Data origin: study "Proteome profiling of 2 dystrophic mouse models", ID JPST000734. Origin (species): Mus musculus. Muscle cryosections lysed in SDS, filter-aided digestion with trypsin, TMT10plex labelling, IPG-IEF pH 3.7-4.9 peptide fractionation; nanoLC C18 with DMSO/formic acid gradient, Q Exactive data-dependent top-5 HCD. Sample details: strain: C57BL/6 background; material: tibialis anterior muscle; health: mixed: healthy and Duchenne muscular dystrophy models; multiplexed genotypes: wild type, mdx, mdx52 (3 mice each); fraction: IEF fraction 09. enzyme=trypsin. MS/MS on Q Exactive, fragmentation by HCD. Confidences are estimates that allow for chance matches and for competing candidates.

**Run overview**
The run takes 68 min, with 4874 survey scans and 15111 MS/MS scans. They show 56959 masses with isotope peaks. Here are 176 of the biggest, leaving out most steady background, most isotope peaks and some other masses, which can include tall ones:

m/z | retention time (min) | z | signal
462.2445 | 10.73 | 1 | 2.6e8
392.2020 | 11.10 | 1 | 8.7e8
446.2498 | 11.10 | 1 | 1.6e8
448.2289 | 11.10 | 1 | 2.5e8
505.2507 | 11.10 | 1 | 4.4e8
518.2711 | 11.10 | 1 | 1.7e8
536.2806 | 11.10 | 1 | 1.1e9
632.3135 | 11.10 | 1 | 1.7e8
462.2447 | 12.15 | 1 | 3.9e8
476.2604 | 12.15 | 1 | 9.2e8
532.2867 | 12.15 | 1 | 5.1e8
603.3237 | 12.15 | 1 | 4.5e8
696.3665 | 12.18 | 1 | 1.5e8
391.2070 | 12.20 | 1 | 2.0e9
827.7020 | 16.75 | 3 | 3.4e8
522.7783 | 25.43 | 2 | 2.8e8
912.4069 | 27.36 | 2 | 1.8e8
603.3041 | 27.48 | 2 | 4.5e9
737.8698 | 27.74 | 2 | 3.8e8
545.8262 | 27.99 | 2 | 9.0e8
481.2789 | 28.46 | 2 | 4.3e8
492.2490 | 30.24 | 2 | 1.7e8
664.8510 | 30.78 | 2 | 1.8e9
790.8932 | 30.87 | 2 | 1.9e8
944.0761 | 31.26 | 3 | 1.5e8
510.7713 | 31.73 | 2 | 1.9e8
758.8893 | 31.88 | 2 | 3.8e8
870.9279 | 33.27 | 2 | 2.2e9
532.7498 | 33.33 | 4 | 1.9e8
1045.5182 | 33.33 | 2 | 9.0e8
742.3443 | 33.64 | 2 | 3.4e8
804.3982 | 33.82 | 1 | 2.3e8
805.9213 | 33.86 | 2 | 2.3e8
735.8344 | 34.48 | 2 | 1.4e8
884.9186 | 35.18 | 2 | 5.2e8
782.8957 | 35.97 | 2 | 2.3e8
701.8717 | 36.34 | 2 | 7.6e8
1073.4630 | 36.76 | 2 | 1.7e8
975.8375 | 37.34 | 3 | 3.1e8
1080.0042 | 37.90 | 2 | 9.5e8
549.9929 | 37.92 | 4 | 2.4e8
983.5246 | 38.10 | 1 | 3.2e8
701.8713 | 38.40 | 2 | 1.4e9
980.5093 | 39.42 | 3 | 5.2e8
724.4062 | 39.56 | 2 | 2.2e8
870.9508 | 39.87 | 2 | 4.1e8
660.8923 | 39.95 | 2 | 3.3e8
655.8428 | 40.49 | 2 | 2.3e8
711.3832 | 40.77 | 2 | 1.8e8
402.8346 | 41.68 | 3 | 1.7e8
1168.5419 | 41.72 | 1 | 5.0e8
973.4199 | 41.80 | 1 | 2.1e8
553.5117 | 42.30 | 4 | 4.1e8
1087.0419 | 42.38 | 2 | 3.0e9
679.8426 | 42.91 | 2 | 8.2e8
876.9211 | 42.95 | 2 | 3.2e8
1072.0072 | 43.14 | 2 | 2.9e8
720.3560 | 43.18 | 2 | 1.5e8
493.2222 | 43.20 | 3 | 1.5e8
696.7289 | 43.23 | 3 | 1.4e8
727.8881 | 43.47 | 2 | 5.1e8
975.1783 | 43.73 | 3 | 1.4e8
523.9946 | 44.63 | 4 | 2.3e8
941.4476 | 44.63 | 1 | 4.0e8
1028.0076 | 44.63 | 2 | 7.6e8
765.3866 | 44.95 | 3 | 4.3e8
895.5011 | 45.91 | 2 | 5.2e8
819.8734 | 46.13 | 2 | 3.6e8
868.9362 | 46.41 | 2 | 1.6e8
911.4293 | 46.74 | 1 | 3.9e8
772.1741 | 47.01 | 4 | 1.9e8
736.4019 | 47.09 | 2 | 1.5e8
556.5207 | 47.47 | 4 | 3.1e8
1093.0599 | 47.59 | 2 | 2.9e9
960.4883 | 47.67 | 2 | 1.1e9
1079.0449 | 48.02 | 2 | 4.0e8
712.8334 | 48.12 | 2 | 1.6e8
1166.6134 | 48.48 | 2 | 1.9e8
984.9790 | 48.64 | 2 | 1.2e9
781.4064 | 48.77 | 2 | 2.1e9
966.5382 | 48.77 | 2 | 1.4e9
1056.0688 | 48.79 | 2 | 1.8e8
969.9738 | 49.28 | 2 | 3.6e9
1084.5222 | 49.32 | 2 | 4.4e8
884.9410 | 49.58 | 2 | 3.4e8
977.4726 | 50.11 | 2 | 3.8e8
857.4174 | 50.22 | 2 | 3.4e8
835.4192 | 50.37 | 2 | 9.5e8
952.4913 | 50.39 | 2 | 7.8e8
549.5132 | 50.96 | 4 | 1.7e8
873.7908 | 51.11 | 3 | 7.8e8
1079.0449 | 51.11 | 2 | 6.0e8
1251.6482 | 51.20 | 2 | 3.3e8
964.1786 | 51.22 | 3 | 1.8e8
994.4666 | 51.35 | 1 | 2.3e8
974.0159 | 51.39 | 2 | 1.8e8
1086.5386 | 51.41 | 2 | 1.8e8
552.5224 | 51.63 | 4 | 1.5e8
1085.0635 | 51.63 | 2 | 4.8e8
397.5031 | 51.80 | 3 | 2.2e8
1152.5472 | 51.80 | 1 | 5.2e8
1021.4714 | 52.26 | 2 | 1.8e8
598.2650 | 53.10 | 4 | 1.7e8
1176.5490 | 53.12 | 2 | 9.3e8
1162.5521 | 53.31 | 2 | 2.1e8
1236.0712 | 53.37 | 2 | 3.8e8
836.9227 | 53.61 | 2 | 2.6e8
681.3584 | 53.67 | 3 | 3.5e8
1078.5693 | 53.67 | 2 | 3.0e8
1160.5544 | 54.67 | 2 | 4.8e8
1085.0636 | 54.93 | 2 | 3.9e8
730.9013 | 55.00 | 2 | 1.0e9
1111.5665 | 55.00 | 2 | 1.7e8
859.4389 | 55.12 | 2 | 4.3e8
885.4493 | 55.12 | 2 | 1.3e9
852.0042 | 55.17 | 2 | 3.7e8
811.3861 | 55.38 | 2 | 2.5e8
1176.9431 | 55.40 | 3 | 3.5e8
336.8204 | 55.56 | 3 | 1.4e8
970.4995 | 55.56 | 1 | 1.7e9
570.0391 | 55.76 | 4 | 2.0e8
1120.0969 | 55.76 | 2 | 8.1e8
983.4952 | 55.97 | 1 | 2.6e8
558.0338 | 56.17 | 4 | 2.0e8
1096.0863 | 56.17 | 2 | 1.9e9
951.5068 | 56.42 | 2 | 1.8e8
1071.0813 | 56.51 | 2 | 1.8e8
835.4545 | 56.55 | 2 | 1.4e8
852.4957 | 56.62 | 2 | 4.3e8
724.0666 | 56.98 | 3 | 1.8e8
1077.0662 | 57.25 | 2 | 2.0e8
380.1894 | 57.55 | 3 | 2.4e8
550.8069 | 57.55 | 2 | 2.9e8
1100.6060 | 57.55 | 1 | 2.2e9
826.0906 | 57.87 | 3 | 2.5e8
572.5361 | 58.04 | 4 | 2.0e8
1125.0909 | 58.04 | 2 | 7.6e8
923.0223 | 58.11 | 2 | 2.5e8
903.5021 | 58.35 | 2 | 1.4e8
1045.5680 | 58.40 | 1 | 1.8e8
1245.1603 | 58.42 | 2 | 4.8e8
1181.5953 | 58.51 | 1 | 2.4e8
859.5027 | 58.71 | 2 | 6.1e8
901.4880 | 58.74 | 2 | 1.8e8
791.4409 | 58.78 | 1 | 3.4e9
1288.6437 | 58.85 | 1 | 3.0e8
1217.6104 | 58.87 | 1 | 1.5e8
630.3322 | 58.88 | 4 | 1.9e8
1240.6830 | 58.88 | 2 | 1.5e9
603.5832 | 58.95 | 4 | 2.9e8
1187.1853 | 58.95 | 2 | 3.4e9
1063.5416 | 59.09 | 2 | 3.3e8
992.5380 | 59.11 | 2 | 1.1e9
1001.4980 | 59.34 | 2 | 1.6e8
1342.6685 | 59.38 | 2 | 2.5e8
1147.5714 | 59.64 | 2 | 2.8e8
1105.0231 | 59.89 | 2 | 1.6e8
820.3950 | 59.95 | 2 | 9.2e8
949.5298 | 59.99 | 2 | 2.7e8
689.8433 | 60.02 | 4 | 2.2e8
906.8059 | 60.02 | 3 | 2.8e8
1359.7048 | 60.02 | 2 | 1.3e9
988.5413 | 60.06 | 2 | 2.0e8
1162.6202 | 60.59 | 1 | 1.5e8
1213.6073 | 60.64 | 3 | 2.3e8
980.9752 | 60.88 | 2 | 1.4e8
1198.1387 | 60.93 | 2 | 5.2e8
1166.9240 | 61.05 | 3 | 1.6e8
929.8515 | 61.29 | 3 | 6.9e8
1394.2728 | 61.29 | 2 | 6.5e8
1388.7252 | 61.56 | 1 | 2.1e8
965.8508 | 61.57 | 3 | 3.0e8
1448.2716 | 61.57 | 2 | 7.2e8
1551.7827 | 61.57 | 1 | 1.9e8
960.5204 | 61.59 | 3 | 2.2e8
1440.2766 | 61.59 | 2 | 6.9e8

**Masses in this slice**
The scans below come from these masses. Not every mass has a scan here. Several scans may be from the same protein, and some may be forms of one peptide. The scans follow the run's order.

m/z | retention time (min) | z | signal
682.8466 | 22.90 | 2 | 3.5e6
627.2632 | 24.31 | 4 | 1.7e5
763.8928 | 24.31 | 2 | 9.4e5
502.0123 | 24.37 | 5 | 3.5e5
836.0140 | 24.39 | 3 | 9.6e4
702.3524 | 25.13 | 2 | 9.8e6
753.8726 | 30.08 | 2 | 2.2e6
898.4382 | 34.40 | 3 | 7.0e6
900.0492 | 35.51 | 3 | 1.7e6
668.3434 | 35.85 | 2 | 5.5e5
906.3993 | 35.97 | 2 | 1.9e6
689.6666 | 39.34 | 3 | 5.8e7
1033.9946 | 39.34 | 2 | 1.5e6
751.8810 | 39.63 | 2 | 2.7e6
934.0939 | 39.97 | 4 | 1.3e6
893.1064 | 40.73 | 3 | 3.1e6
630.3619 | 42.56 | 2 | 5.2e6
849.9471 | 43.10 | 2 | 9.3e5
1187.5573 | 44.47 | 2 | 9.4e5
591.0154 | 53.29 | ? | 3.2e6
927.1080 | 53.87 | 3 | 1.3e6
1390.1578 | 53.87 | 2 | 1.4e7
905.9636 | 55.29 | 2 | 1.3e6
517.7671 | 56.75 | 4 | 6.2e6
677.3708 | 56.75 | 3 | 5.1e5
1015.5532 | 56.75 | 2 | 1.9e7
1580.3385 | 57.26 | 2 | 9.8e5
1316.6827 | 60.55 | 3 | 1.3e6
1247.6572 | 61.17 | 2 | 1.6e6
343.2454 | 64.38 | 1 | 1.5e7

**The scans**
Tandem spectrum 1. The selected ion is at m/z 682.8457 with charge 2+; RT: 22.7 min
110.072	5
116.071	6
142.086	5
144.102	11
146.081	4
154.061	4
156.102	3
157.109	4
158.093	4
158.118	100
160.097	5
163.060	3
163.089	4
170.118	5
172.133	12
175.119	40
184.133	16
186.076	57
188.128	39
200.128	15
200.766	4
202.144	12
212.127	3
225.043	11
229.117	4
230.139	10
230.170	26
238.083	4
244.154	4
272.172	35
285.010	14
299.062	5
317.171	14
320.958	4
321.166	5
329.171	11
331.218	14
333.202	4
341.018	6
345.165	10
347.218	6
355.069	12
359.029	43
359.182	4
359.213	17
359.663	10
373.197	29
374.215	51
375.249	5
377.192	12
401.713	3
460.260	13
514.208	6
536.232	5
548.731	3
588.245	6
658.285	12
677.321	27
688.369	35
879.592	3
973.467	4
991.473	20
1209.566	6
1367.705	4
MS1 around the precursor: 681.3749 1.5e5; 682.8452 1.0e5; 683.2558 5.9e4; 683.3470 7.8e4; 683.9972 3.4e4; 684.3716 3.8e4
First choice: [+229.1629]-ETLDTSDAQR (0.95)
From: Transforming, acidic coiled-coil containing protein 2 (Tacc2, E9Q8T1)
Ions assigned: y1 +R = 175.119, y3 +AQ = 374.215, y6 +TSD = 677.321, b1 +[+229.1629]-E = 359.213, b2 +T = 460.260, b4 +LD = 688.369, b7 +TSD = 991.473, y1-H2O = 157.109, y1-NH3 = 158.093, b7-H2O = 973.467, a1 = 331.218, whole tag = 230.170

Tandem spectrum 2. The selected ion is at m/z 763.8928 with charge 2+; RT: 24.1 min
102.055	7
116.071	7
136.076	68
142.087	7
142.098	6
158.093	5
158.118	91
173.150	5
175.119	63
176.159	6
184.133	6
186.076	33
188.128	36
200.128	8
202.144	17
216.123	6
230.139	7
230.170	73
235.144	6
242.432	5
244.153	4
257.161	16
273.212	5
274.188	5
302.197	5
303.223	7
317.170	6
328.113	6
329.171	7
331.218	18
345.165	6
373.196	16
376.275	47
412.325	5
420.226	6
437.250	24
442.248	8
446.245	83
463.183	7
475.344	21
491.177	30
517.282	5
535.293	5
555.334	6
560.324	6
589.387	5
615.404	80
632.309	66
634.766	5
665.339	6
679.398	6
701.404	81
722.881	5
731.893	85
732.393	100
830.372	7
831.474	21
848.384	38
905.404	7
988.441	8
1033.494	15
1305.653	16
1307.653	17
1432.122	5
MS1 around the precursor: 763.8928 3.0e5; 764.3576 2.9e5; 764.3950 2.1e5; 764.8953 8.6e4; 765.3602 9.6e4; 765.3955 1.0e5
First choice: [+229.1629]-TN[+0.9840]ADTDGM[+15.9949]VK[+229.1629] (0.99)
From: Dihydrolipoyl dehydrogenase, mitochondrial (Dld, O08749)
Ions assigned: y1 +K[+229.1629] = 376.275, y2 +V = 475.344, y4 +GM[+15.9949] = 679.398, b1 +[+229.1629]-T = 331.218, b2 +N[+0.9840] = 446.245, b3 +A = 517.282, b4 +D = 632.309, b6 +TD = 848.384, b7 +G = 905.404, y4-CH4SO = 615.404, y6-CH4SO = 831.474, b6-H2O = 830.372, b8-CH4SO = 988.441, a1 = 303.223, precursor-CH4SO++ = 731.893, whole tag = 230.170, precursor-CH4SO++ 13C = 732.393

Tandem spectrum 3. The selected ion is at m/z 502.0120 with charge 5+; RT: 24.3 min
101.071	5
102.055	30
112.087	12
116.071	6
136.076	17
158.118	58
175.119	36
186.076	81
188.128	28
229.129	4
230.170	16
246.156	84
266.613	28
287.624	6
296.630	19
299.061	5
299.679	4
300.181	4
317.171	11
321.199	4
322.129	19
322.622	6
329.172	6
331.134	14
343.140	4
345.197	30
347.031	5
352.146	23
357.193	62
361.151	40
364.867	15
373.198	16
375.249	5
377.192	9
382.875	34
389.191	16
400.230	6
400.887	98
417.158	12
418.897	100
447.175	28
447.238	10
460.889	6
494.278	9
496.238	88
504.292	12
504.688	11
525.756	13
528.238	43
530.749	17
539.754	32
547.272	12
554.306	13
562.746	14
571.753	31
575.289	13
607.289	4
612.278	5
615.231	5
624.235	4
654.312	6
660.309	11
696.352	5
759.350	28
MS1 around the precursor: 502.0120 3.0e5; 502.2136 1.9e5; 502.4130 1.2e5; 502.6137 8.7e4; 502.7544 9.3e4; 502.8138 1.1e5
First choice: [+229.1629]-M[+15.9949]REDYDSVEQDGDEPGPQR with a calcium ion in place of two protons (+37.947 Da); the site is not settled (0.90)
From: RNA-binding protein 8A (Rbm8a, Q9CWZ3)
Ions assigned: y1 +R = 175.119, y3 +PQ = 400.230, y4++ +G = 229.129, y5 +P = 554.306, y6++ +E[+37.9469] = 361.151, y8++ +GD = 447.175, y9++ +D = 504.688, b4++ = 389.191, b6++ +YD = 528.238, b7++ +S = 571.753, y6-H2O++ = 352.146, y11-H2O++ = 624.235, b7-H2O++ = 562.746, b8-H2O++ = 612.278, imm(Q) = 101.071, imm(E) = 102.055, imm(R-NH3) = 112.087, imm(Y) = 136.076, whole tag = 230.170

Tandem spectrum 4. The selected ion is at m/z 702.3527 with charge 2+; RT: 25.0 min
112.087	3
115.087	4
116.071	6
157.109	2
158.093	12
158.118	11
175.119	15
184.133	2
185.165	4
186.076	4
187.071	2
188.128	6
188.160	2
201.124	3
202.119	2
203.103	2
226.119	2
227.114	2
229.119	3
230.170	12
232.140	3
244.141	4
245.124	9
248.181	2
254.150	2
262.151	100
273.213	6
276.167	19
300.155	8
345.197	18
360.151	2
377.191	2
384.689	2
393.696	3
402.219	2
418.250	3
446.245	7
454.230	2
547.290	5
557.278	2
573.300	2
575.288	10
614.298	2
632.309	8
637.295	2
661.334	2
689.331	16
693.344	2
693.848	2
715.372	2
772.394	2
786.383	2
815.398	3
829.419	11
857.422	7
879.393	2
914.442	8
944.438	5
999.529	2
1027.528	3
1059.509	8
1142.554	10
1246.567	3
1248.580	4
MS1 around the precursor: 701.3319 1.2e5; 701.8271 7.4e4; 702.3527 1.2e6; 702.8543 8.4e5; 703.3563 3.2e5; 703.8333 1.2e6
First choice: [+229.1629]-DTEGGPAGLDSR (0.99)
From: Protein phosphatase 1B (Ppm1b, Q99NF7)
Ions assigned: y1 +R = 175.119, y2 +S = 262.151, y7 = 715.372, y8 +G = 772.394, y9 +G = 829.419, y11 +TE = 1059.509, b1 +[+229.1629]-D = 345.197, b2 +T = 446.245, b3 +E = 575.288, b4 +G = 632.309, b5 +G = 689.331, b6 +P = 786.383, b7 +A = 857.422, b8 +G = 914.442, b9 +L = 1027.528, b10 +D = 1142.554, y1-H2O = 157.109, y1-NH3 = 158.093, y2-H2O = 244.141, y2-NH3 = 245.124, y3-NH3 = 360.151, b3-H2O = 557.278, b4-H2O = 614.298, a2 = 418.250, a5 = 661.334, a9 = 999.529, precursor-H2O++ = 693.344, internal EG = 187.071, internal LD-CO = 201.124, internal GPA = 226.119, internal LD = 229.119, internal PAGLD = 454.230, imm(R-NH3) = 112.087, whole tag = 230.170, precursor-H2O++ 13C = 693.848

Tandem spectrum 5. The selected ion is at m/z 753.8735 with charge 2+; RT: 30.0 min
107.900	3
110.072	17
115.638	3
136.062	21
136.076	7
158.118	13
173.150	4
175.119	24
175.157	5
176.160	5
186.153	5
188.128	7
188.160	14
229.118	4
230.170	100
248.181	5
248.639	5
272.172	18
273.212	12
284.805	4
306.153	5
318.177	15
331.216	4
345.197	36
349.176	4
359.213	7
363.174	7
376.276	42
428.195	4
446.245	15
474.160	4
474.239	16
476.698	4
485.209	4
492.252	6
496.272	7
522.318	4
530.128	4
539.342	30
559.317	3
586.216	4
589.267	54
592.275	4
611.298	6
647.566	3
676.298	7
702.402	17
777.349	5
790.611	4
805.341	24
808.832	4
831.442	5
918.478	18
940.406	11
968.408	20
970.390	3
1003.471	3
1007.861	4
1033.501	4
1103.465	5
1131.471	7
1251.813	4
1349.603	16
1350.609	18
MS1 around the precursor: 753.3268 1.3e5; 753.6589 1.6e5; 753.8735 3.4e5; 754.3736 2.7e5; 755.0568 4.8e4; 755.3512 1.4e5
First choice: [+229.1629]-N[+0.9840]EDSEYYK[+229.1629] (0.99)
From: Calsequestrin-2 (Casq2, O09161)
Ions assigned: y1 +K[+229.1629] = 376.276, y2 +Y = 539.342, y3 +Y = 702.402, y4 +E = 831.442, y5 +S = 918.478, y6 +D = 1033.501, b1 +[+229.1629]-N[+0.9840] = 345.197, b2 +E = 474.239, b3 +D = 589.267, b4 +S = 676.298, b5 +E = 805.341, b6 +Y = 968.408, b7 +Y = 1131.471, a2 = 446.245, a5 = 777.349, a6 = 940.406, imm(Y) = 136.076, whole tag = 230.170

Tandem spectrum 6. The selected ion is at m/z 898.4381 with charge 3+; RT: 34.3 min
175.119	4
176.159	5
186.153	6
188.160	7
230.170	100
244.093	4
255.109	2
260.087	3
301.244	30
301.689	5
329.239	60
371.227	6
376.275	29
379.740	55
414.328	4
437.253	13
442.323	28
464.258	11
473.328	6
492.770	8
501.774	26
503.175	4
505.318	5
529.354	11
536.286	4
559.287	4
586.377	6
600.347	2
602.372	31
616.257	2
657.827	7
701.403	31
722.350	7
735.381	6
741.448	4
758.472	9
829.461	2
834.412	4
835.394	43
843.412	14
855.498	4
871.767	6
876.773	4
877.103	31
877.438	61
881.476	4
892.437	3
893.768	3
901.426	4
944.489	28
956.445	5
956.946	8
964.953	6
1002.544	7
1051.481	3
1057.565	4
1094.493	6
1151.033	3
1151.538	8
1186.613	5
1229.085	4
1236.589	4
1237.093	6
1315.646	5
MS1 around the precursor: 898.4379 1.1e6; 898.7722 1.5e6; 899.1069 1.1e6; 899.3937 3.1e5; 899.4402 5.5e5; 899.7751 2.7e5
First choice: [+229.1629]-VISGDQDLEENM[+15.9949]DEDRPEK[+229.1629] (0.99)
From: NudC domain-containing protein 1 (Nudcd1, Q6PIP5)
Ions assigned: y1 +K[+229.1629] = 376.275, y2 +E = 505.318, y3 +P = 602.372, y3++ = 301.689, y4 +R = 758.472, y4++ = 379.740, y5++ +D = 437.253, y6 +E = 1002.544, y6++ = 501.774, y7++ +D = 559.287, b1 +[+229.1629]-V = 329.239, b2 +I = 442.323, b3 +S = 529.354, b4 +G = 586.377, b5 +D = 701.403, b6 +Q = 829.461, b7 +D = 944.489, b8 +L = 1057.565, b9 +E = 1186.613, b10 +E = 1315.646, y4-NH3 = 741.448, y4-NH3++ = 371.227, y6-H2O++ = 492.770, a1 = 301.244, a2 = 414.328, precursor-CH4SO+++ = 877.103, precursor-H2O+++ = 892.437, internal DQ = 244.093, internal SGD = 260.087, whole tag = 230.170, precursor-CH4SO+++ 13C = 877.438

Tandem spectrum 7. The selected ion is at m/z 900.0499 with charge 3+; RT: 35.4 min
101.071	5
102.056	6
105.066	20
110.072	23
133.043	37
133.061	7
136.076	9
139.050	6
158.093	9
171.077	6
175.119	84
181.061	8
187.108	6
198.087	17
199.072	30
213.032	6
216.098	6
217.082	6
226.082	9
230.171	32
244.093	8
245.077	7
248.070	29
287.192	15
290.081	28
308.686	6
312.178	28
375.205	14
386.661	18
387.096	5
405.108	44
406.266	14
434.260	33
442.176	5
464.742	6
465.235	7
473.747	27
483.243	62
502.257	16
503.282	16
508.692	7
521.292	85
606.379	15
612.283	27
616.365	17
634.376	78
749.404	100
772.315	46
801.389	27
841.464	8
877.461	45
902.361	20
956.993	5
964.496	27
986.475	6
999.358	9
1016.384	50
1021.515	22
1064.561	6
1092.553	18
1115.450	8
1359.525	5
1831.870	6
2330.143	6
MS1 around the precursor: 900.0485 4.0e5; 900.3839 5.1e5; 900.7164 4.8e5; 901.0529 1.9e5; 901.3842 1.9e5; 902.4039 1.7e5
First choice: [+229.1629]-GFSLDQSGASC[+57.0215]EDVDEC[+57.0215]EGNHR (0.99)
From: Fibrillin-1 (Fbn1, Q61554)
Ions assigned: y1 +R = 175.119, y2 +H = 312.178, y4 +GN = 483.243, y5 +E = 612.283, y6 +C[+57.0215] = 772.315, y6++ = 386.661, y8 +DE = 1016.384, y8++ = 508.692, y9 +V = 1115.450, y11 +ED = 1359.525, b1 +[+229.1629]-G = 287.192, b2 +F = 434.260, b3 +S = 521.292, b4 +L = 634.376, b5 +D = 749.404, b6 +Q = 877.461, b7 +S = 964.496, b8 +G = 1021.515, b9 +A = 1092.553, y1-NH3 = 158.093, y4-H2O = 465.235, y7-H2O++ = 442.176, y8-NH3 = 999.358, b3-H2O = 503.282, b4-H2O = 616.365, a2 = 406.266, a4 = 606.379, a9 = 1064.561, internal QS-H2O = 198.087, internal QS = 216.098, internal ED-CO = 217.082, internal DQ = 244.093, internal ED = 245.077, internal SC[+57.0215] = 248.070, internal C[+57.0215]E = 290.081, internal C[+57.0215]ED-H2O = 387.096, internal C[+57.0215]ED = 405.108, imm(Q) = 101.071, imm(E) = 102.056, imm(H) = 110.072, imm(C(cam)) = 133.043, whole tag = 230.171

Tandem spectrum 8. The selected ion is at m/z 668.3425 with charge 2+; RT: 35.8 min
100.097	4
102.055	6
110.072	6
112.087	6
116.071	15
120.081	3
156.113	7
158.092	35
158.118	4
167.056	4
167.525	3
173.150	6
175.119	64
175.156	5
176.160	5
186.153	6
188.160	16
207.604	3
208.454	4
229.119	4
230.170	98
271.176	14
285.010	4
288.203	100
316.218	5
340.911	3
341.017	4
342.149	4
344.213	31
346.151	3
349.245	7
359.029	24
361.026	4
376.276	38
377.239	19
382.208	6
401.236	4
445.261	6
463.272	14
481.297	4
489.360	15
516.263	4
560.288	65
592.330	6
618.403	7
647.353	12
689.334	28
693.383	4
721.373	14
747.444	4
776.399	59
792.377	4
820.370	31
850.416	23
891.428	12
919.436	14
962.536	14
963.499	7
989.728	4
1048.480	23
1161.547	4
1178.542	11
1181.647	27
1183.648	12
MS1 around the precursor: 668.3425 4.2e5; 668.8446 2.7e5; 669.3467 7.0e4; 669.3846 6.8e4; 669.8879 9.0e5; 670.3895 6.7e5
First choice: [+229.1629]-NTDEMVELR (0.99)
From: Heterogeneous nuclear ribonucleoprotein K (Hnrnpk, P61979)
Ions assigned: y1 +R = 175.119, y2 +L = 288.203, y5 +MVE = 647.353, y6 +E = 776.399, y7 +D = 891.428, b1 +[+229.1629]-N = 344.213, b2 +T = 445.261, b3 +D = 560.288, b4 +E = 689.334, b5 +M = 820.370, b6 +V = 919.436, b7 +E = 1048.480, y1-NH3 = 158.092, y2-NH3 = 271.176, a1 = 316.218, a5 = 792.377, internal VE = 229.119, imm(E) = 102.055, imm(R-NH3) = 112.087, whole tag = 230.170

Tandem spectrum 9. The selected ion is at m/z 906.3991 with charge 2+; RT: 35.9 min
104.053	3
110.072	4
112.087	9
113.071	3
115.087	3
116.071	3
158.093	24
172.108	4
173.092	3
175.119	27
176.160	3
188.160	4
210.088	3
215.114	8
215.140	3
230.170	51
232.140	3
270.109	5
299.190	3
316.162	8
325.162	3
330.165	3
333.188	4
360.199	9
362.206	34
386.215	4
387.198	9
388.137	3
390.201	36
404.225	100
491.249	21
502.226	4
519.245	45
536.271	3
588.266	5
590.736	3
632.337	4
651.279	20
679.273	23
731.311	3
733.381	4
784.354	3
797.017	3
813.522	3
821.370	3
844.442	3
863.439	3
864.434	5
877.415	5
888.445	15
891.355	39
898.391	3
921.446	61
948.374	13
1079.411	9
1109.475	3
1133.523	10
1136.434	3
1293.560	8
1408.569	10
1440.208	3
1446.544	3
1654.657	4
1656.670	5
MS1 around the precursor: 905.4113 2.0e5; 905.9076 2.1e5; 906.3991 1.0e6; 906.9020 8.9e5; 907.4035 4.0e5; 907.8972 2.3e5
First choice: [+229.1629]-C[+57.0215]EC[+57.0215]PN[+0.9840]GMTLDATGR (0.99)
From: Fibrillin-1 (Fbn1, Q61554)
Ions assigned: y1 +R = 175.119, y2 +G = 232.140, y3 +T = 333.188, y4 +A = 404.225, y6 +LD = 632.337, y7 +T = 733.381, y9 +GM = 921.446, y11 +PN[+0.9840] = 1133.523, b1 +[+229.1629]-C[+57.0215] = 390.201, b2 +E = 519.245, b3 +C[+57.0215] = 679.273, b5 +PN[+0.9840] = 891.355, b6 +G = 948.374, b7 +M = 1079.411, b10 +TLD = 1408.569, y1-NH3 = 158.093, y2-NH3 = 215.114, y3-NH3 = 316.162, y4-H2O = 386.215, y4-NH3 = 387.198, y5-NH3 = 502.226, a1 = 362.206, a2 = 491.249, a3 = 651.279, internal AT = 173.092, internal TL = 215.140, internal PN[+0.9840]G = 270.109, internal TLD = 330.165, imm(M) = 104.053, imm(R-NH3) = 112.087, whole tag = 230.170

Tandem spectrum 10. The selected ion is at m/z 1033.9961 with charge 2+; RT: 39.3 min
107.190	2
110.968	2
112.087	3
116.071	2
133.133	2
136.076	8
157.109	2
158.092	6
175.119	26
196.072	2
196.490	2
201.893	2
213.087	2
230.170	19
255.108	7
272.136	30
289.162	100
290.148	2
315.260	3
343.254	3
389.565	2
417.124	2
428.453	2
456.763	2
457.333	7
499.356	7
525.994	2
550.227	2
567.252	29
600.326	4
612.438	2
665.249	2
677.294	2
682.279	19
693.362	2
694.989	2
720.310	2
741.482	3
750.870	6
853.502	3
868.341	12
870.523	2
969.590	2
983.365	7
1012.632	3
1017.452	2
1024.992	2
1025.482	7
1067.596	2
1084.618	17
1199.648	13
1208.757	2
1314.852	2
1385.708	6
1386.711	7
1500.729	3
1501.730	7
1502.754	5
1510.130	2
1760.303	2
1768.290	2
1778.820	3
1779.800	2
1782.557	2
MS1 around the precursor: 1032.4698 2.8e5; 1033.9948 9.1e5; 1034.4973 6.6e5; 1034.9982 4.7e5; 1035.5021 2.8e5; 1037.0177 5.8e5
First choice: [+229.1629]-IRLEEVDDADDYDNR (0.99)
From: Calpain-1 catalytic subunit (Capn1, O35350)
Ions assigned: y1 +R = 175.119, y2 +N = 289.162, y4 +YD = 567.252, y5 +D = 682.279, y7 +AD = 868.341, y8 +D = 983.365, b1 +[+229.1629]-I = 343.254, b2 +R = 499.356, b3 +L = 612.438, b4 +E = 741.482, b5 +E = 870.523, b6 +V = 969.590, b7 +D = 1084.618, b8 +D = 1199.648, b8++ = 600.326, b10 +AD = 1385.708, b10++ = 693.362, b11 +D = 1500.729, b11++ = 750.870, b13 +YD = 1778.820, y1-H2O = 157.109, y1-NH3 = 158.092, y2-NH3 = 272.136, y4-NH3 = 550.227, y5-NH3 = 665.249, b5-NH3 = 853.502, b7-NH3 = 1067.596, a1 = 315.260, precursor-H2O++ = 1024.992, precursor-NH3++ = 1025.482, internal DDAD = 417.124, imm(R-NH3) = 112.087, imm(Y) = 136.076, whole tag = 230.170, b10 13C = 1386.711

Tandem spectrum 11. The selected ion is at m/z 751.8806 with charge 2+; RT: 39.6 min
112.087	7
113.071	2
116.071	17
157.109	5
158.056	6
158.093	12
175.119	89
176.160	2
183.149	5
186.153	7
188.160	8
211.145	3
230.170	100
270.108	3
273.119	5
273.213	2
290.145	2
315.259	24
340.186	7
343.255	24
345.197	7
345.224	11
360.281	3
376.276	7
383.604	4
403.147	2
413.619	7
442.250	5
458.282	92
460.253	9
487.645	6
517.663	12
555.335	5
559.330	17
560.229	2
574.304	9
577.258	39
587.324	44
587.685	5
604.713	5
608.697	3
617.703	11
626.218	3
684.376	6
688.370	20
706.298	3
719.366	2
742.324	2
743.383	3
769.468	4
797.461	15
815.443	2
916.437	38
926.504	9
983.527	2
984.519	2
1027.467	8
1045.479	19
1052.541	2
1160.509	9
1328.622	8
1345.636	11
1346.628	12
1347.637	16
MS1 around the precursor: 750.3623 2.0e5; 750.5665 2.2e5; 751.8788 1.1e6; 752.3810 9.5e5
First choice: [+229.1629]-IDEPLEGSE[+14.0157]DR (0.90)
From: Heterogeneous nuclear ribonucleoprotein K (Hnrnpk, P61979)
Ions assigned: y1 +R = 175.119, y2 +D = 290.145, y5 +GSE[+14.0157] = 577.258, y6 +E = 706.298, y8 +PL = 916.437, y9 +E = 1045.479, y10 +D = 1160.509, b1 +[+229.1629]-I = 343.255, b2 +D = 458.282, b3 +E = 587.324, b4 +P = 684.376, b5 +L = 797.461, b6 +E = 926.504, b7 +G = 983.527, y1-H2O = 157.109, y1-NH3 = 158.093, y2-NH3 = 273.119, y5-NH3 = 560.229, y9-H2O = 1027.467, b8-H2O = 1052.541, a1 = 315.259, a3 = 559.330, a5 = 769.468, internal PL-CO = 183.149, internal PL = 211.145, internal EPL = 340.186, internal GSE[+14.0157]D = 403.147, imm(R-NH3) = 112.087, whole tag = 230.170

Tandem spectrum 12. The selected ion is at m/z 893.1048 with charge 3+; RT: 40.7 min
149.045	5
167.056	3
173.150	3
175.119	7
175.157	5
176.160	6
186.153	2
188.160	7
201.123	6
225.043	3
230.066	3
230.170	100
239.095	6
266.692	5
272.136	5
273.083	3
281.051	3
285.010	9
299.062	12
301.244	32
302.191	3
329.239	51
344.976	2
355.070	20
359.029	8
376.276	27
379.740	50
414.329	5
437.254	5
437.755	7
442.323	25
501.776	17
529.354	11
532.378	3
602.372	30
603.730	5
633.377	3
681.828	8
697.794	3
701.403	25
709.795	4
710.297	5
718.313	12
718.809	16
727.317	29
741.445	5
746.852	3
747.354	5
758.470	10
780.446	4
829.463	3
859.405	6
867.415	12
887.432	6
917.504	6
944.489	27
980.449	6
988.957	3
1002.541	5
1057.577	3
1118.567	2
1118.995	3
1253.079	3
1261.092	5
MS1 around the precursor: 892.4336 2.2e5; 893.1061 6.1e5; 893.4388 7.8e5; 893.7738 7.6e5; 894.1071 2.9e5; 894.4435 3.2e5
Compared with scan 6, this peptide measures about 16.00 Da lighter. Shared peaks include that scan's b8, y1, y3, y4, y4++, y5++, y6 and y6++.
First choice: [+229.1629]-VISGDQDLEENMDEDRPEK[+229.1629] (0.99)
From: NudC domain-containing protein 1 (Nudcd1, Q6PIP5)
Ions assigned: y1 +K[+229.1629] = 376.276, y3 +PE = 602.372, y4 +R = 758.470, y4++ = 379.740, y5++ +D = 437.254, y6 +E = 1002.541, y6++ = 501.776, y9++ +NMD = 681.828, y12++ +LEE = 867.415, y14++ +QD = 988.957, b1 +[+229.1629]-V = 329.239, b2 +I = 442.323, b3 +S = 529.354, b5 +GD = 701.403, b6 +Q = 829.463, b7 +D = 944.489, b8 +L = 1057.577, y4-NH3 = 741.445, y14-NH3++ = 980.449, a1 = 301.244, a2 = 414.329, precursor-NH3+++ = 887.432, internal IS = 201.123, internal DR = 272.136, whole tag = 230.170

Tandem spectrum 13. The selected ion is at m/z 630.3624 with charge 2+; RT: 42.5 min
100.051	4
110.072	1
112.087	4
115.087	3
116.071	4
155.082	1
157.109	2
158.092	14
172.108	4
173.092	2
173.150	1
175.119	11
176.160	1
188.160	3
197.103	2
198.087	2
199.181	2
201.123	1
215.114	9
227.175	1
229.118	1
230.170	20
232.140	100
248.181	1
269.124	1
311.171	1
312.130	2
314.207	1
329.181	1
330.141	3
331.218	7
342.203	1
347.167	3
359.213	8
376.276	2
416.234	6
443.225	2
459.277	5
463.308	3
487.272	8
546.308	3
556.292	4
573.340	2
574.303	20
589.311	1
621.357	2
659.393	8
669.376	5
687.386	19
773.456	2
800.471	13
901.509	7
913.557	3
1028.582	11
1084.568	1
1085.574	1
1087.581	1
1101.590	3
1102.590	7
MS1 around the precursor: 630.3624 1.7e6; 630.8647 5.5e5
First choice: [+229.1629]-EGASILLDGR (0.99)
From: Methylmalonate-semialdehyde/malonate-semialdehyde dehydrogenase [acylating], mitochondrial (Aldh6a1, Q9EQ20)
Ions assigned: y1 +R = 175.119, y2 +G = 232.140, y3 +D = 347.167, y5 +LL = 573.340, y7 +SI = 773.456, y9 +GA = 901.509, b1 +[+229.1629]-E = 359.213, b2 +G = 416.234, b3 +A = 487.272, b4 +S = 574.303, b5 +I = 687.386, b6 +L = 800.471, b7 +L = 913.557, b8 +D = 1028.582, y1-H2O = 157.109, y1-NH3 = 158.092, y2-NH3 = 215.114, y3-NH3 = 330.141, y4-NH3 = 443.225, b4-H2O = 556.292, b5-H2O = 669.376, a1 = 331.218, a3 = 459.277, a4 = 546.308, a5 = 659.393, precursor-H2O++ = 621.357, internal IL-CO = 199.181, internal SI = 201.123, internal IL = 227.175, internal LD = 229.118, internal SIL = 314.207, internal GASI = 329.181, internal LLD = 342.203, imm(R-NH3) = 112.087, whole tag = 230.170

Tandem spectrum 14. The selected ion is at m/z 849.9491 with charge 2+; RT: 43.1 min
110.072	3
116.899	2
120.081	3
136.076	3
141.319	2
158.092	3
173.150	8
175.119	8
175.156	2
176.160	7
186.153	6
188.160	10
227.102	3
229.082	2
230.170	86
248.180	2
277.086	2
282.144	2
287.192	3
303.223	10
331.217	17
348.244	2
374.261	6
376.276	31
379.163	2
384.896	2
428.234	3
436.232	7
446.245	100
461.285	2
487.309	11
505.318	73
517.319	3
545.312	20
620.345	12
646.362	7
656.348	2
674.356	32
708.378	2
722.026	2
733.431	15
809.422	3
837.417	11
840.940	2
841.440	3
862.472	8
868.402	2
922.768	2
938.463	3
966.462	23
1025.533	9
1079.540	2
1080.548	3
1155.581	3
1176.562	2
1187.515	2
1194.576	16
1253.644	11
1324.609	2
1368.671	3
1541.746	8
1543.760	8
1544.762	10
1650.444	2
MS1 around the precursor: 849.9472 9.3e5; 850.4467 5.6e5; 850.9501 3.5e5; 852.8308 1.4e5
First choice: [+229.1629]-TDVEYELDEK[+229.1629] (0.99)
From: Alkaline phosphatase, tissue-nonspecific isozyme (Alpl, P09242)
Ions assigned: y1 +K[+229.1629] = 376.276, y2 +E = 505.318, y3 +D = 620.345, y4 +L = 733.431, y5 +E = 862.472, y6 +Y = 1025.533, y8 +VE = 1253.644, y9 +D = 1368.671, b1 +[+229.1629]-T = 331.217, b2 +D = 446.245, b3 +V = 545.312, b4 +E = 674.356, b5 +Y = 837.417, b6 +E = 966.462, b7 +L = 1079.540, b8 +D = 1194.576, y2-H2O = 487.309, b2-H2O = 428.234, b4-H2O = 656.348, b8-H2O = 1176.562, a1 = 303.223, a3 = 517.319, a4 = 646.362, a5 = 809.422, a6 = 938.463, precursor-H2O++ = 840.940, precursor-NH3++ = 841.440, imm(Y) = 136.076, whole tag = 230.170, b7 13C = 1080.548

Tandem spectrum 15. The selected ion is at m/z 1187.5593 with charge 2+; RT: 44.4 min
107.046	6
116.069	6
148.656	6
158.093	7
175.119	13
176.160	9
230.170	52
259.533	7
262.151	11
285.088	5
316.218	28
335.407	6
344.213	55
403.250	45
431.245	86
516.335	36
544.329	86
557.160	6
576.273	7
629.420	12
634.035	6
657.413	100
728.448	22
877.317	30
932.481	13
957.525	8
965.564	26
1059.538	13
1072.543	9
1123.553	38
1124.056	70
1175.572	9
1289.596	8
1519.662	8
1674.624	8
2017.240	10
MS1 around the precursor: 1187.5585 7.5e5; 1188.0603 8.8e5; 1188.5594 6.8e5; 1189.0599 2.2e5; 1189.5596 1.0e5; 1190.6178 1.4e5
First choice: [+229.1629]-NSLLAGGDDDTM[+15.9949]SVISGM[+15.9949]SSR (0.90)
From: Cohesin subunit SA-2 (Stag2, O35638)
Ions assigned: y1 +R = 175.119, y2 +S = 262.151, b1 +[+229.1629]-N = 344.213, b2 +S = 431.245, b3 +L = 544.329, b4 +L = 657.413, b5 +A = 728.448, b8 +GGD = 957.525, b9 +D = 1072.543, y1-NH3 = 158.093, y6-CH4SO = 576.273, a1 = 316.218, a2 = 403.250, a3 = 516.335, a4 = 629.420, whole tag = 230.170

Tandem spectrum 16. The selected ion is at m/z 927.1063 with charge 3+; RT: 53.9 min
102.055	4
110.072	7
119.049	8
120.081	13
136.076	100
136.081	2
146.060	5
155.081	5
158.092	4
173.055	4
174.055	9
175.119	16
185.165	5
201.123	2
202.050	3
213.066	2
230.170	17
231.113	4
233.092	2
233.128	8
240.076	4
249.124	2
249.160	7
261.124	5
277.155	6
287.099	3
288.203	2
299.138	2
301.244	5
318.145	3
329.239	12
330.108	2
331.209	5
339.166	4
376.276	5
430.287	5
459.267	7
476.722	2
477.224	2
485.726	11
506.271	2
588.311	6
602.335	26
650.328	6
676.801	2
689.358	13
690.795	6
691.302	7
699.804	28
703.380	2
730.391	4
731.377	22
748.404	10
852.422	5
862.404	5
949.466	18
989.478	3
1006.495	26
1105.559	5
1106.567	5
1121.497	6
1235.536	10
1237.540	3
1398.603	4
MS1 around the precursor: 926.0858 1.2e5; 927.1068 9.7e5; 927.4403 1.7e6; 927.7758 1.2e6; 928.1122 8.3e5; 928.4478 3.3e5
First choice: [+229.1629]-VTGDEW[+31.9898]GDNYYLVGPYTEQGVR (0.85) / none of these (0.15)
From: Glycogen [starch] synthase, muscle (Gys1, Q9Z1E4)
Ions assigned: y1 +R = 175.119, y3 +GV = 331.209, y4 +Q = 459.267, y5 +E = 588.311, y6 +T = 689.358, y7 +Y = 852.422, y8 +P = 949.466, y9 +G = 1006.495, y10 +V = 1105.559, b1 +[+229.1629]-V = 329.239, b2 +T = 430.287, b4 +GD = 602.335, b5 +E = 731.377, b8 +W[+31.9898]GD = 1121.497, b9 +N = 1235.536, b10 +Y = 1398.603, y1-NH3 = 158.092, y9-NH3 = 989.478, a1 = 301.244, a5 = 703.380, internal GP = 155.081, internal GD = 173.055, internal PY-CO = 233.128, internal YL-CO = 249.160, internal PY = 261.124, internal YL = 277.155, internal GDN = 287.099, internal GPY = 318.145, imm(E) = 102.055, imm(Y) = 136.076, whole tag = 230.170, y10 13C = 1106.567

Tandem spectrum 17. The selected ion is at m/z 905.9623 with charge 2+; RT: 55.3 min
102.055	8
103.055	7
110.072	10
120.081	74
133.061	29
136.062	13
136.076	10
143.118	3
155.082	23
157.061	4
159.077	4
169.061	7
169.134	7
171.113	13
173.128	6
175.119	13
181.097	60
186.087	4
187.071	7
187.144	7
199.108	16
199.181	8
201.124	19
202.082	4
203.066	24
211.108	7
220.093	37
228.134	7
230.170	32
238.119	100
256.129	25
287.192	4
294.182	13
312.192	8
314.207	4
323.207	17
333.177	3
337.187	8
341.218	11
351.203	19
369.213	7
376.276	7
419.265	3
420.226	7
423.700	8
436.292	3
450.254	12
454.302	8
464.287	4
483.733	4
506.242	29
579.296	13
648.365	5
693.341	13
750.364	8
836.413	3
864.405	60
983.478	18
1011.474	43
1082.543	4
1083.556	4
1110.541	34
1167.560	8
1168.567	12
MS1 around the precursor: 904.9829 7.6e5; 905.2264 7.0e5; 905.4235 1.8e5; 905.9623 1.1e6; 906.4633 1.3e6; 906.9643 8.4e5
First choice: [+229.1629]-GYENGNFVGPTIISN (0.99)
From: Methylmalonate-semialdehyde/malonate-semialdehyde dehydrogenase [acylating], mitochondrial (Aldh6a1, Q9EQ20)
Ions assigned: y1 +N = 133.061, y2 +S = 220.093, y3 +I = 333.177, b1 +[+229.1629]-G = 287.192, b2 +Y = 450.254, b3 +E = 579.296, b4 +N = 693.341, b5 +G = 750.364, b6 +N = 864.405, b7 +F = 1011.474, b8 +V = 1110.541, b9 +G = 1167.560, y2-H2O = 202.082, y2-NH3 = 203.066, a6 = 836.413, a7 = 983.478, a8 = 1082.543, internal GPT-H2O = 238.119, internal GPT = 256.129, internal PTI-H2O = 294.182, internal PTI = 312.192, internal IIS = 314.207, internal GPTI = 369.213, imm(E) = 102.055, imm(F) = 120.081, imm(Y) = 136.076, whole tag = 230.170

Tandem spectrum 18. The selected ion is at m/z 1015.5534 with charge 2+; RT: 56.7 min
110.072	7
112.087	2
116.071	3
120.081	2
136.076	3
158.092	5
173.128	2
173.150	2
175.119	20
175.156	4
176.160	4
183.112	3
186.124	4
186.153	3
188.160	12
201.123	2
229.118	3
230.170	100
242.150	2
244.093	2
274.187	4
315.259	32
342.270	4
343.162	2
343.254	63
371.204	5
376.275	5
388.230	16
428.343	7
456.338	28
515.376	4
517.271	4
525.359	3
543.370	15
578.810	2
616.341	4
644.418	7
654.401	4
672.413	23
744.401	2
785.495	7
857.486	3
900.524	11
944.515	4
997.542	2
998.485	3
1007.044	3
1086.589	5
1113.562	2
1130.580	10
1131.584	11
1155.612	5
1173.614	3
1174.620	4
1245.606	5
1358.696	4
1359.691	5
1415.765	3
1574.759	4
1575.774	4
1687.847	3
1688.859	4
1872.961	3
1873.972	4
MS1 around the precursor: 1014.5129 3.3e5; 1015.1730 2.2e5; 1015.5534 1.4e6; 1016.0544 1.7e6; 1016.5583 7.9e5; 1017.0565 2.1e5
First choice: [+229.1629]-LLSELDDASLQVENVR (0.99)
From: Utrophin (Utrn, E9Q6R7)
Ions assigned: y1 +R = 175.119, y2 +V = 274.187, y3 +N = 388.230, y4 +E = 517.271, y5 +V = 616.341, y6 +Q = 744.401, y7 +L = 857.486, y8 +S = 944.515, y10 +DA = 1130.580, y11 +D = 1245.606, y12 +L = 1358.696, y14 +SE = 1574.759, y15 +L = 1687.847, b1 +[+229.1629]-L = 343.254, b2 +L = 456.338, b3 +S = 543.370, b4 +E = 672.413, b5 +L = 785.495, b6 +D = 900.524, b8 +DA = 1086.589, b9 +S = 1173.614, y1-NH3 = 158.092, y3-NH3 = 371.204, y10-NH3 = 1113.562, b3-H2O = 525.359, b4-H2O = 654.401, b7-H2O = 997.542, b9-H2O = 1155.612, a1 = 315.259, a2 = 428.343, a3 = 515.376, a4 = 644.418, precursor-NH3++ = 1007.044, internal LS-CO = 173.128, internal LS-H2O = 183.112, internal LS = 201.123, internal LD = 229.118, internal LQ = 242.150, internal EN = 244.093, internal VEN = 343.162, imm(R-NH3) = 112.087, whole tag = 230.170, y10 13C = 1131.584, b9 13C = 1174.620, y12 13C = 1359.691, y14 13C = 1575.774, y15 13C = 1688.859

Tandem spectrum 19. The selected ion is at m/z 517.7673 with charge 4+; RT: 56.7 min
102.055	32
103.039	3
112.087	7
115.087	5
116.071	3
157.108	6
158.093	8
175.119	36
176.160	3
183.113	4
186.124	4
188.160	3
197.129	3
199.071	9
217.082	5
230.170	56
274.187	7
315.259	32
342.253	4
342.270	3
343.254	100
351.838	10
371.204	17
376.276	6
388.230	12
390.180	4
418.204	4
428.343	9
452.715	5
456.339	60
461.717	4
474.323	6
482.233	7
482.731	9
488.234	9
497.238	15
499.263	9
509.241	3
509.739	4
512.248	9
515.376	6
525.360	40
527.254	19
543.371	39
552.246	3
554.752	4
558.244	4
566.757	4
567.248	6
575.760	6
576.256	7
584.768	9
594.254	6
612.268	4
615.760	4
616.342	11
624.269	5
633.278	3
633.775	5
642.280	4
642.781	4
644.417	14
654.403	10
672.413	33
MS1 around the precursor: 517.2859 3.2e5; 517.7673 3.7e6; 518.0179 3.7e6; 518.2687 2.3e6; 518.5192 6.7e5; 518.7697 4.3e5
Against scan 18, this peptide measures about 37.95 Da heavier. The peaks in common include scan 18's b1, b2, b3, b4, y1, y2 and y3.
First choice: [+229.1629]-LLSELDDASLQVENVR, carrying a calcium ion in place of two protons (+37.947 Da) at an undetermined site (0.90)
From: Utrophin (Utrn, E9Q6R7)
Ions assigned: y1 +R = 175.119, y2 +V = 274.187, y3 +N = 388.230, y9++ = 527.254, y10++ +D = 584.768, y11++ +D = 642.280, b1 +[+229.1629]-L = 343.254, b2 +L = 456.339, b3 +S = 543.371, b4 +E = 672.413, y1-H2O = 157.108, y1-NH3 = 158.093, y3-NH3 = 371.204, y8-H2O++ = 482.731, y10-H2O++ = 575.760, y10-NH3++ = 576.256, y11-H2O++ = 633.278, b3-H2O = 525.360, b4-H2O = 654.403, a1 = 315.259, a2 = 428.343, a3 = 515.376, a4 = 644.417, internal SE-H2O = 199.071, internal SE = 217.082, imm(E) = 102.055, imm(R-NH3) = 112.087, whole tag = 230.170, y11++ 13C = 642.781

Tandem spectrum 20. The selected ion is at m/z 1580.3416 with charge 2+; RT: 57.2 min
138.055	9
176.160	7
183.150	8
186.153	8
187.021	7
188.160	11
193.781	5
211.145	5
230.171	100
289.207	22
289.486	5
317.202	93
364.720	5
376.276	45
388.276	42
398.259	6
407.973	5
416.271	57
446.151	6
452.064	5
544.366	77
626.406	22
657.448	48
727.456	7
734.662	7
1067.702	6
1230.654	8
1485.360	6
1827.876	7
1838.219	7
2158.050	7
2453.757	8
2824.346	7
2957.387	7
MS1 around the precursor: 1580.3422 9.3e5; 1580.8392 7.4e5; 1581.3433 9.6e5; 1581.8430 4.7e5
First choice: [+229.1629]-SVPLTTASEAVEVTLSDSGGQEDLPAK[+229.1629] (0.90)
From: Transforming, acidic coiled-coil containing protein 2 (Tacc2, E9Q8T1)
Ions assigned: y1 +K[+229.1629] = 376.276, y3 +PA = 544.366, y4 +L = 657.448, y10 = 1230.654, b1 +[+229.1629]-S = 317.202, b2 +V = 416.271, b4 +PL = 626.406, b5 +T = 727.456, b2-H2O = 398.259, a1 = 289.207, a2 = 388.276, internal PL-CO = 183.150, internal PL = 211.145, whole tag = 230.171

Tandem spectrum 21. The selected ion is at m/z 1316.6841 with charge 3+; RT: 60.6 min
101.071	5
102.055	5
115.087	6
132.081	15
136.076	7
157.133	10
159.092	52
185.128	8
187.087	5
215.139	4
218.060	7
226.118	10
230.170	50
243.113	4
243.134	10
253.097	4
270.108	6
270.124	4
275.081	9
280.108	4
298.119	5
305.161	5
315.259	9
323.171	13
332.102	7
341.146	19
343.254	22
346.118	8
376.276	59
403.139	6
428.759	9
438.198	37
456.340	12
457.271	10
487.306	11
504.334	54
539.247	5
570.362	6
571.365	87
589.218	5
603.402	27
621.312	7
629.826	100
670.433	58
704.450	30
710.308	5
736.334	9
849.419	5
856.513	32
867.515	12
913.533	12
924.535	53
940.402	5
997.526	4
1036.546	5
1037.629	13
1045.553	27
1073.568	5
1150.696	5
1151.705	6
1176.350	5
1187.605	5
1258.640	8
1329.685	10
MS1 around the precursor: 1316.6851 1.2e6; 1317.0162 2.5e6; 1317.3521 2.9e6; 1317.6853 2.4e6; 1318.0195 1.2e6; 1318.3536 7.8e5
First choice: [+229.1629]-LLDVWGC[+57.0215]NAALEWTPPQDTGNTELLGYTVQK[+229.1629] (0.99)
From: Myosin-binding protein H (Mybph, P70402)
Ions assigned: y1 +K[+229.1629] = 376.276, y2 +Q = 504.334, y3 +V = 603.402, y4 +T = 704.450, y5 +Y = 867.515, y6 +G = 924.535, y7 +L = 1037.629, y8 +L = 1150.696, y17++ = 1045.553, b1 +[+229.1629]-L = 343.254, b2 +L = 456.340, b3 +D = 571.365, b4 +V = 670.433, b5 +W = 856.513, b6 +G = 913.533, b7 +C[+57.0215] = 1073.568, b8 +N = 1187.605, b9 +A = 1258.640, b10 +A = 1329.685, y2-NH3 = 487.306, y17-H2O++ = 1036.546, a1 = 315.259, internal AL-CO = 157.133, internal AL = 185.128, internal LE-CO = 215.139, internal GC[+57.0215] = 218.060, internal PQ = 226.118, internal LE = 243.134, internal C[+57.0215]N = 275.081, internal PPQ = 323.171, internal GC[+57.0215]N = 332.102, internal PQD = 341.146, internal C[+57.0215]NA = 346.118, internal GC[+57.0215]NA = 403.139, internal PPQD = 438.198, internal PPQDT = 539.247, imm(Q) = 101.071, imm(E) = 102.055, imm(Y) = 136.076, imm(W) = 159.092, whole tag = 230.170, y8 13C = 1151.705

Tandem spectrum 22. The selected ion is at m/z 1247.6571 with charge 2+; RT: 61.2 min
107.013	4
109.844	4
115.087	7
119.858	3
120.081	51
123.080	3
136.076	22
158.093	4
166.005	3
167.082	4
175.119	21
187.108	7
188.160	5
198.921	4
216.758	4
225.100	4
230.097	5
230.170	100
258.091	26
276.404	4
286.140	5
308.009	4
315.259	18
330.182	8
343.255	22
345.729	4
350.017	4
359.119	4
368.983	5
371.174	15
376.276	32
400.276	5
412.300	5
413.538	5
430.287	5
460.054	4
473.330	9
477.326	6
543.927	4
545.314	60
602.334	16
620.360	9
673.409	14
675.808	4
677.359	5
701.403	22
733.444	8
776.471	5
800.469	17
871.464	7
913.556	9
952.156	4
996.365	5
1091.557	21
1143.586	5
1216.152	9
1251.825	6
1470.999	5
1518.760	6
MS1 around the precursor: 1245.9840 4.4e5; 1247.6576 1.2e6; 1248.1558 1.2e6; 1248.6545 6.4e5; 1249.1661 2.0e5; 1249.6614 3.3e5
First choice: [+229.1629]-ISDGVVLFIDAAEGVM[+15.9949]LNTER (0.90)
From: 116 kDa U5 small nuclear ribonucleoprotein component (Eftud2, O08810)
Ions assigned: y1 +R = 175.119, b1 +[+229.1629]-I = 343.255, b2 +S = 430.287, b3 +D = 545.314, b4 +G = 602.334, b5 +V = 701.403, b6 +V = 800.469, b7 +L = 913.556, y1-NH3 = 158.093, y8-CH4SO = 871.464, a1 = 315.259, a5 = 673.409, internal EGV = 286.140, imm(F) = 120.081, whole tag = 230.170

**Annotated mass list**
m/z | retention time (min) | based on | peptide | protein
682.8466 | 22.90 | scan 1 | [+229.1629]-ETLDTSDAQR | Tacc2
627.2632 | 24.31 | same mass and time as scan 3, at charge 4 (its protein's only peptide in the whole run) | [+229.1629]-M[+15.9949]REDYDSVEQDGDEPGPQR plus a calcium ion in place of two protons (+37.947 Da), site not determined | Rbm8a (rests on one peptide)
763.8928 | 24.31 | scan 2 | [+229.1629]-TN[+0.9840]ADTDGM[+15.9949]VK[+229.1629] | Dld
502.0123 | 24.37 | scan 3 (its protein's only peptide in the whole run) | [+229.1629]-M[+15.9949]REDYDSVEQDGDEPGPQR + a calcium ion in place of two protons (+37.947 Da) (site open) | Rbm8a (rests on one peptide)
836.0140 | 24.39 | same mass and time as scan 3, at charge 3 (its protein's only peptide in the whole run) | [+229.1629]-M[+15.9949]REDYDSVEQDGDEPGPQR plus a calcium ion in place of two protons (+37.947 Da), site not determined | Rbm8a (rests on one peptide)
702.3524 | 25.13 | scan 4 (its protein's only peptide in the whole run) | [+229.1629]-DTEGGPAGLDSR | Ppm1b (rests on one peptide)
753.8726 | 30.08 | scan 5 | [+229.1629]-N[+0.9840]EDSEYYK[+229.1629] | Casq2
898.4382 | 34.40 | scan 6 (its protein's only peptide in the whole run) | [+229.1629]-VISGDQDLEENM[+15.9949]DEDRPEK[+229.1629] | Nudcd1 (rests on one peptide)
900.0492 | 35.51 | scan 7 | [+229.1629]-GFSLDQSGASC[+57.0215]EDVDEC[+57.0215]EGNHR | Fbn1
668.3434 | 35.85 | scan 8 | [+229.1629]-NTDEMVELR | Hnrnpk
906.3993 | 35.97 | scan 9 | [+229.1629]-C[+57.0215]EC[+57.0215]PN[+0.9840]GMTLDATGR | Fbn1
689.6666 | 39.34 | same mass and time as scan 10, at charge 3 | [+229.1629]-IRLEEVDDADDYDNR | Capn1
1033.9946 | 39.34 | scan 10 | [+229.1629]-IRLEEVDDADDYDNR | Capn1
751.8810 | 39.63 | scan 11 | [+229.1629]-IDEPLEGSE[+14.0157]DR | Hnrnpk
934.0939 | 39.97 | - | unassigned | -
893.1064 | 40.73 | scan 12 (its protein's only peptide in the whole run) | [+229.1629]-VISGDQDLEENMDEDRPEK[+229.1629] | Nudcd1 (rests on one peptide)
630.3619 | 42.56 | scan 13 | [+229.1629]-EGASILLDGR | Aldh6a1
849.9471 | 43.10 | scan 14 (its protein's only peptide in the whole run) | [+229.1629]-TDVEYELDEK[+229.1629] | Alpl (rests on one peptide)
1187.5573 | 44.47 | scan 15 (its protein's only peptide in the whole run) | [+229.1629]-NSLLAGGDDDTM[+15.9949]SVISGM[+15.9949]SSR | Stag2 (rests on one peptide)
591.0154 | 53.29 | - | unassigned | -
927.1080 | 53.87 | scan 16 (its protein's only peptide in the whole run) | [+229.1629]-VTGDEW[+31.9898]GDNYYLVGPYTEQGVR | Gys1 (rests on one peptide)
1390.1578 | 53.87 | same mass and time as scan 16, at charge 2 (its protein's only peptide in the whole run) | [+229.1629]-VTGDEW[+31.9898]GDNYYLVGPYTEQGVR | Gys1 (rests on one peptide)
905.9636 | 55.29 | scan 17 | [+229.1629]-GYENGNFVGPTIISN | Aldh6a1
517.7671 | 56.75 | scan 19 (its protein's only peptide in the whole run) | [+229.1629]-LLSELDDASLQVENVR with a calcium ion in place of two protons (+37.947 Da); the site is not settled | Utrn (rests on one peptide)
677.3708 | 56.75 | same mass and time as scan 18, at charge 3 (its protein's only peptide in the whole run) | [+229.1629]-LLSELDDASLQVENVR | Utrn (rests on one peptide)
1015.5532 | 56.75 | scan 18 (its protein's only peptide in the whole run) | [+229.1629]-LLSELDDASLQVENVR | Utrn (rests on one peptide)
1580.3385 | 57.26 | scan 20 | [+229.1629]-SVPLTTASEAVEVTLSDSGGQEDLPAK[+229.1629] | Tacc2
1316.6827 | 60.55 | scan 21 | [+229.1629]-LLDVWGC[+57.0215]NAALEWTPPQDTGNTELLGYTVQK[+229.1629] | Mybph
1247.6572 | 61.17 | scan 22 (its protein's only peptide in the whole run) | [+229.1629]-ISDGVVLFIDAAEGVM[+15.9949]LNTER | Eftud2 (rests on one peptide)
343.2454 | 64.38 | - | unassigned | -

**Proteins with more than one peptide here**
- Scans 1 and 20: 2 peptides of Transforming, acidic coiled-coil containing protein 2 (Tacc2, E9Q8T1). These scans cover residues 346-355 and 2129-2155 of its 2879 residues.
- Scans 7 and 9: 2 peptides of Fibrillin-1 (Fbn1, Q61554). These scans cover residues 937-950 and 2557-2578 of its 2873 residues.
- Scans 8 and 11: 2 peptides of Heterogeneous nuclear ribonucleoprotein K (Hnrnpk, P61979). These scans cover residues 38-46 and 423-433 of its 463 residues.
- Scans 13 and 17: 2 peptides of Methylmalonate-semialdehyde/malonate-semialdehyde dehydrogenase [acylating], mitochondrial (Aldh6a1, Q9EQ20). These scans cover residues 377-386 and 392-406 of its 535 residues.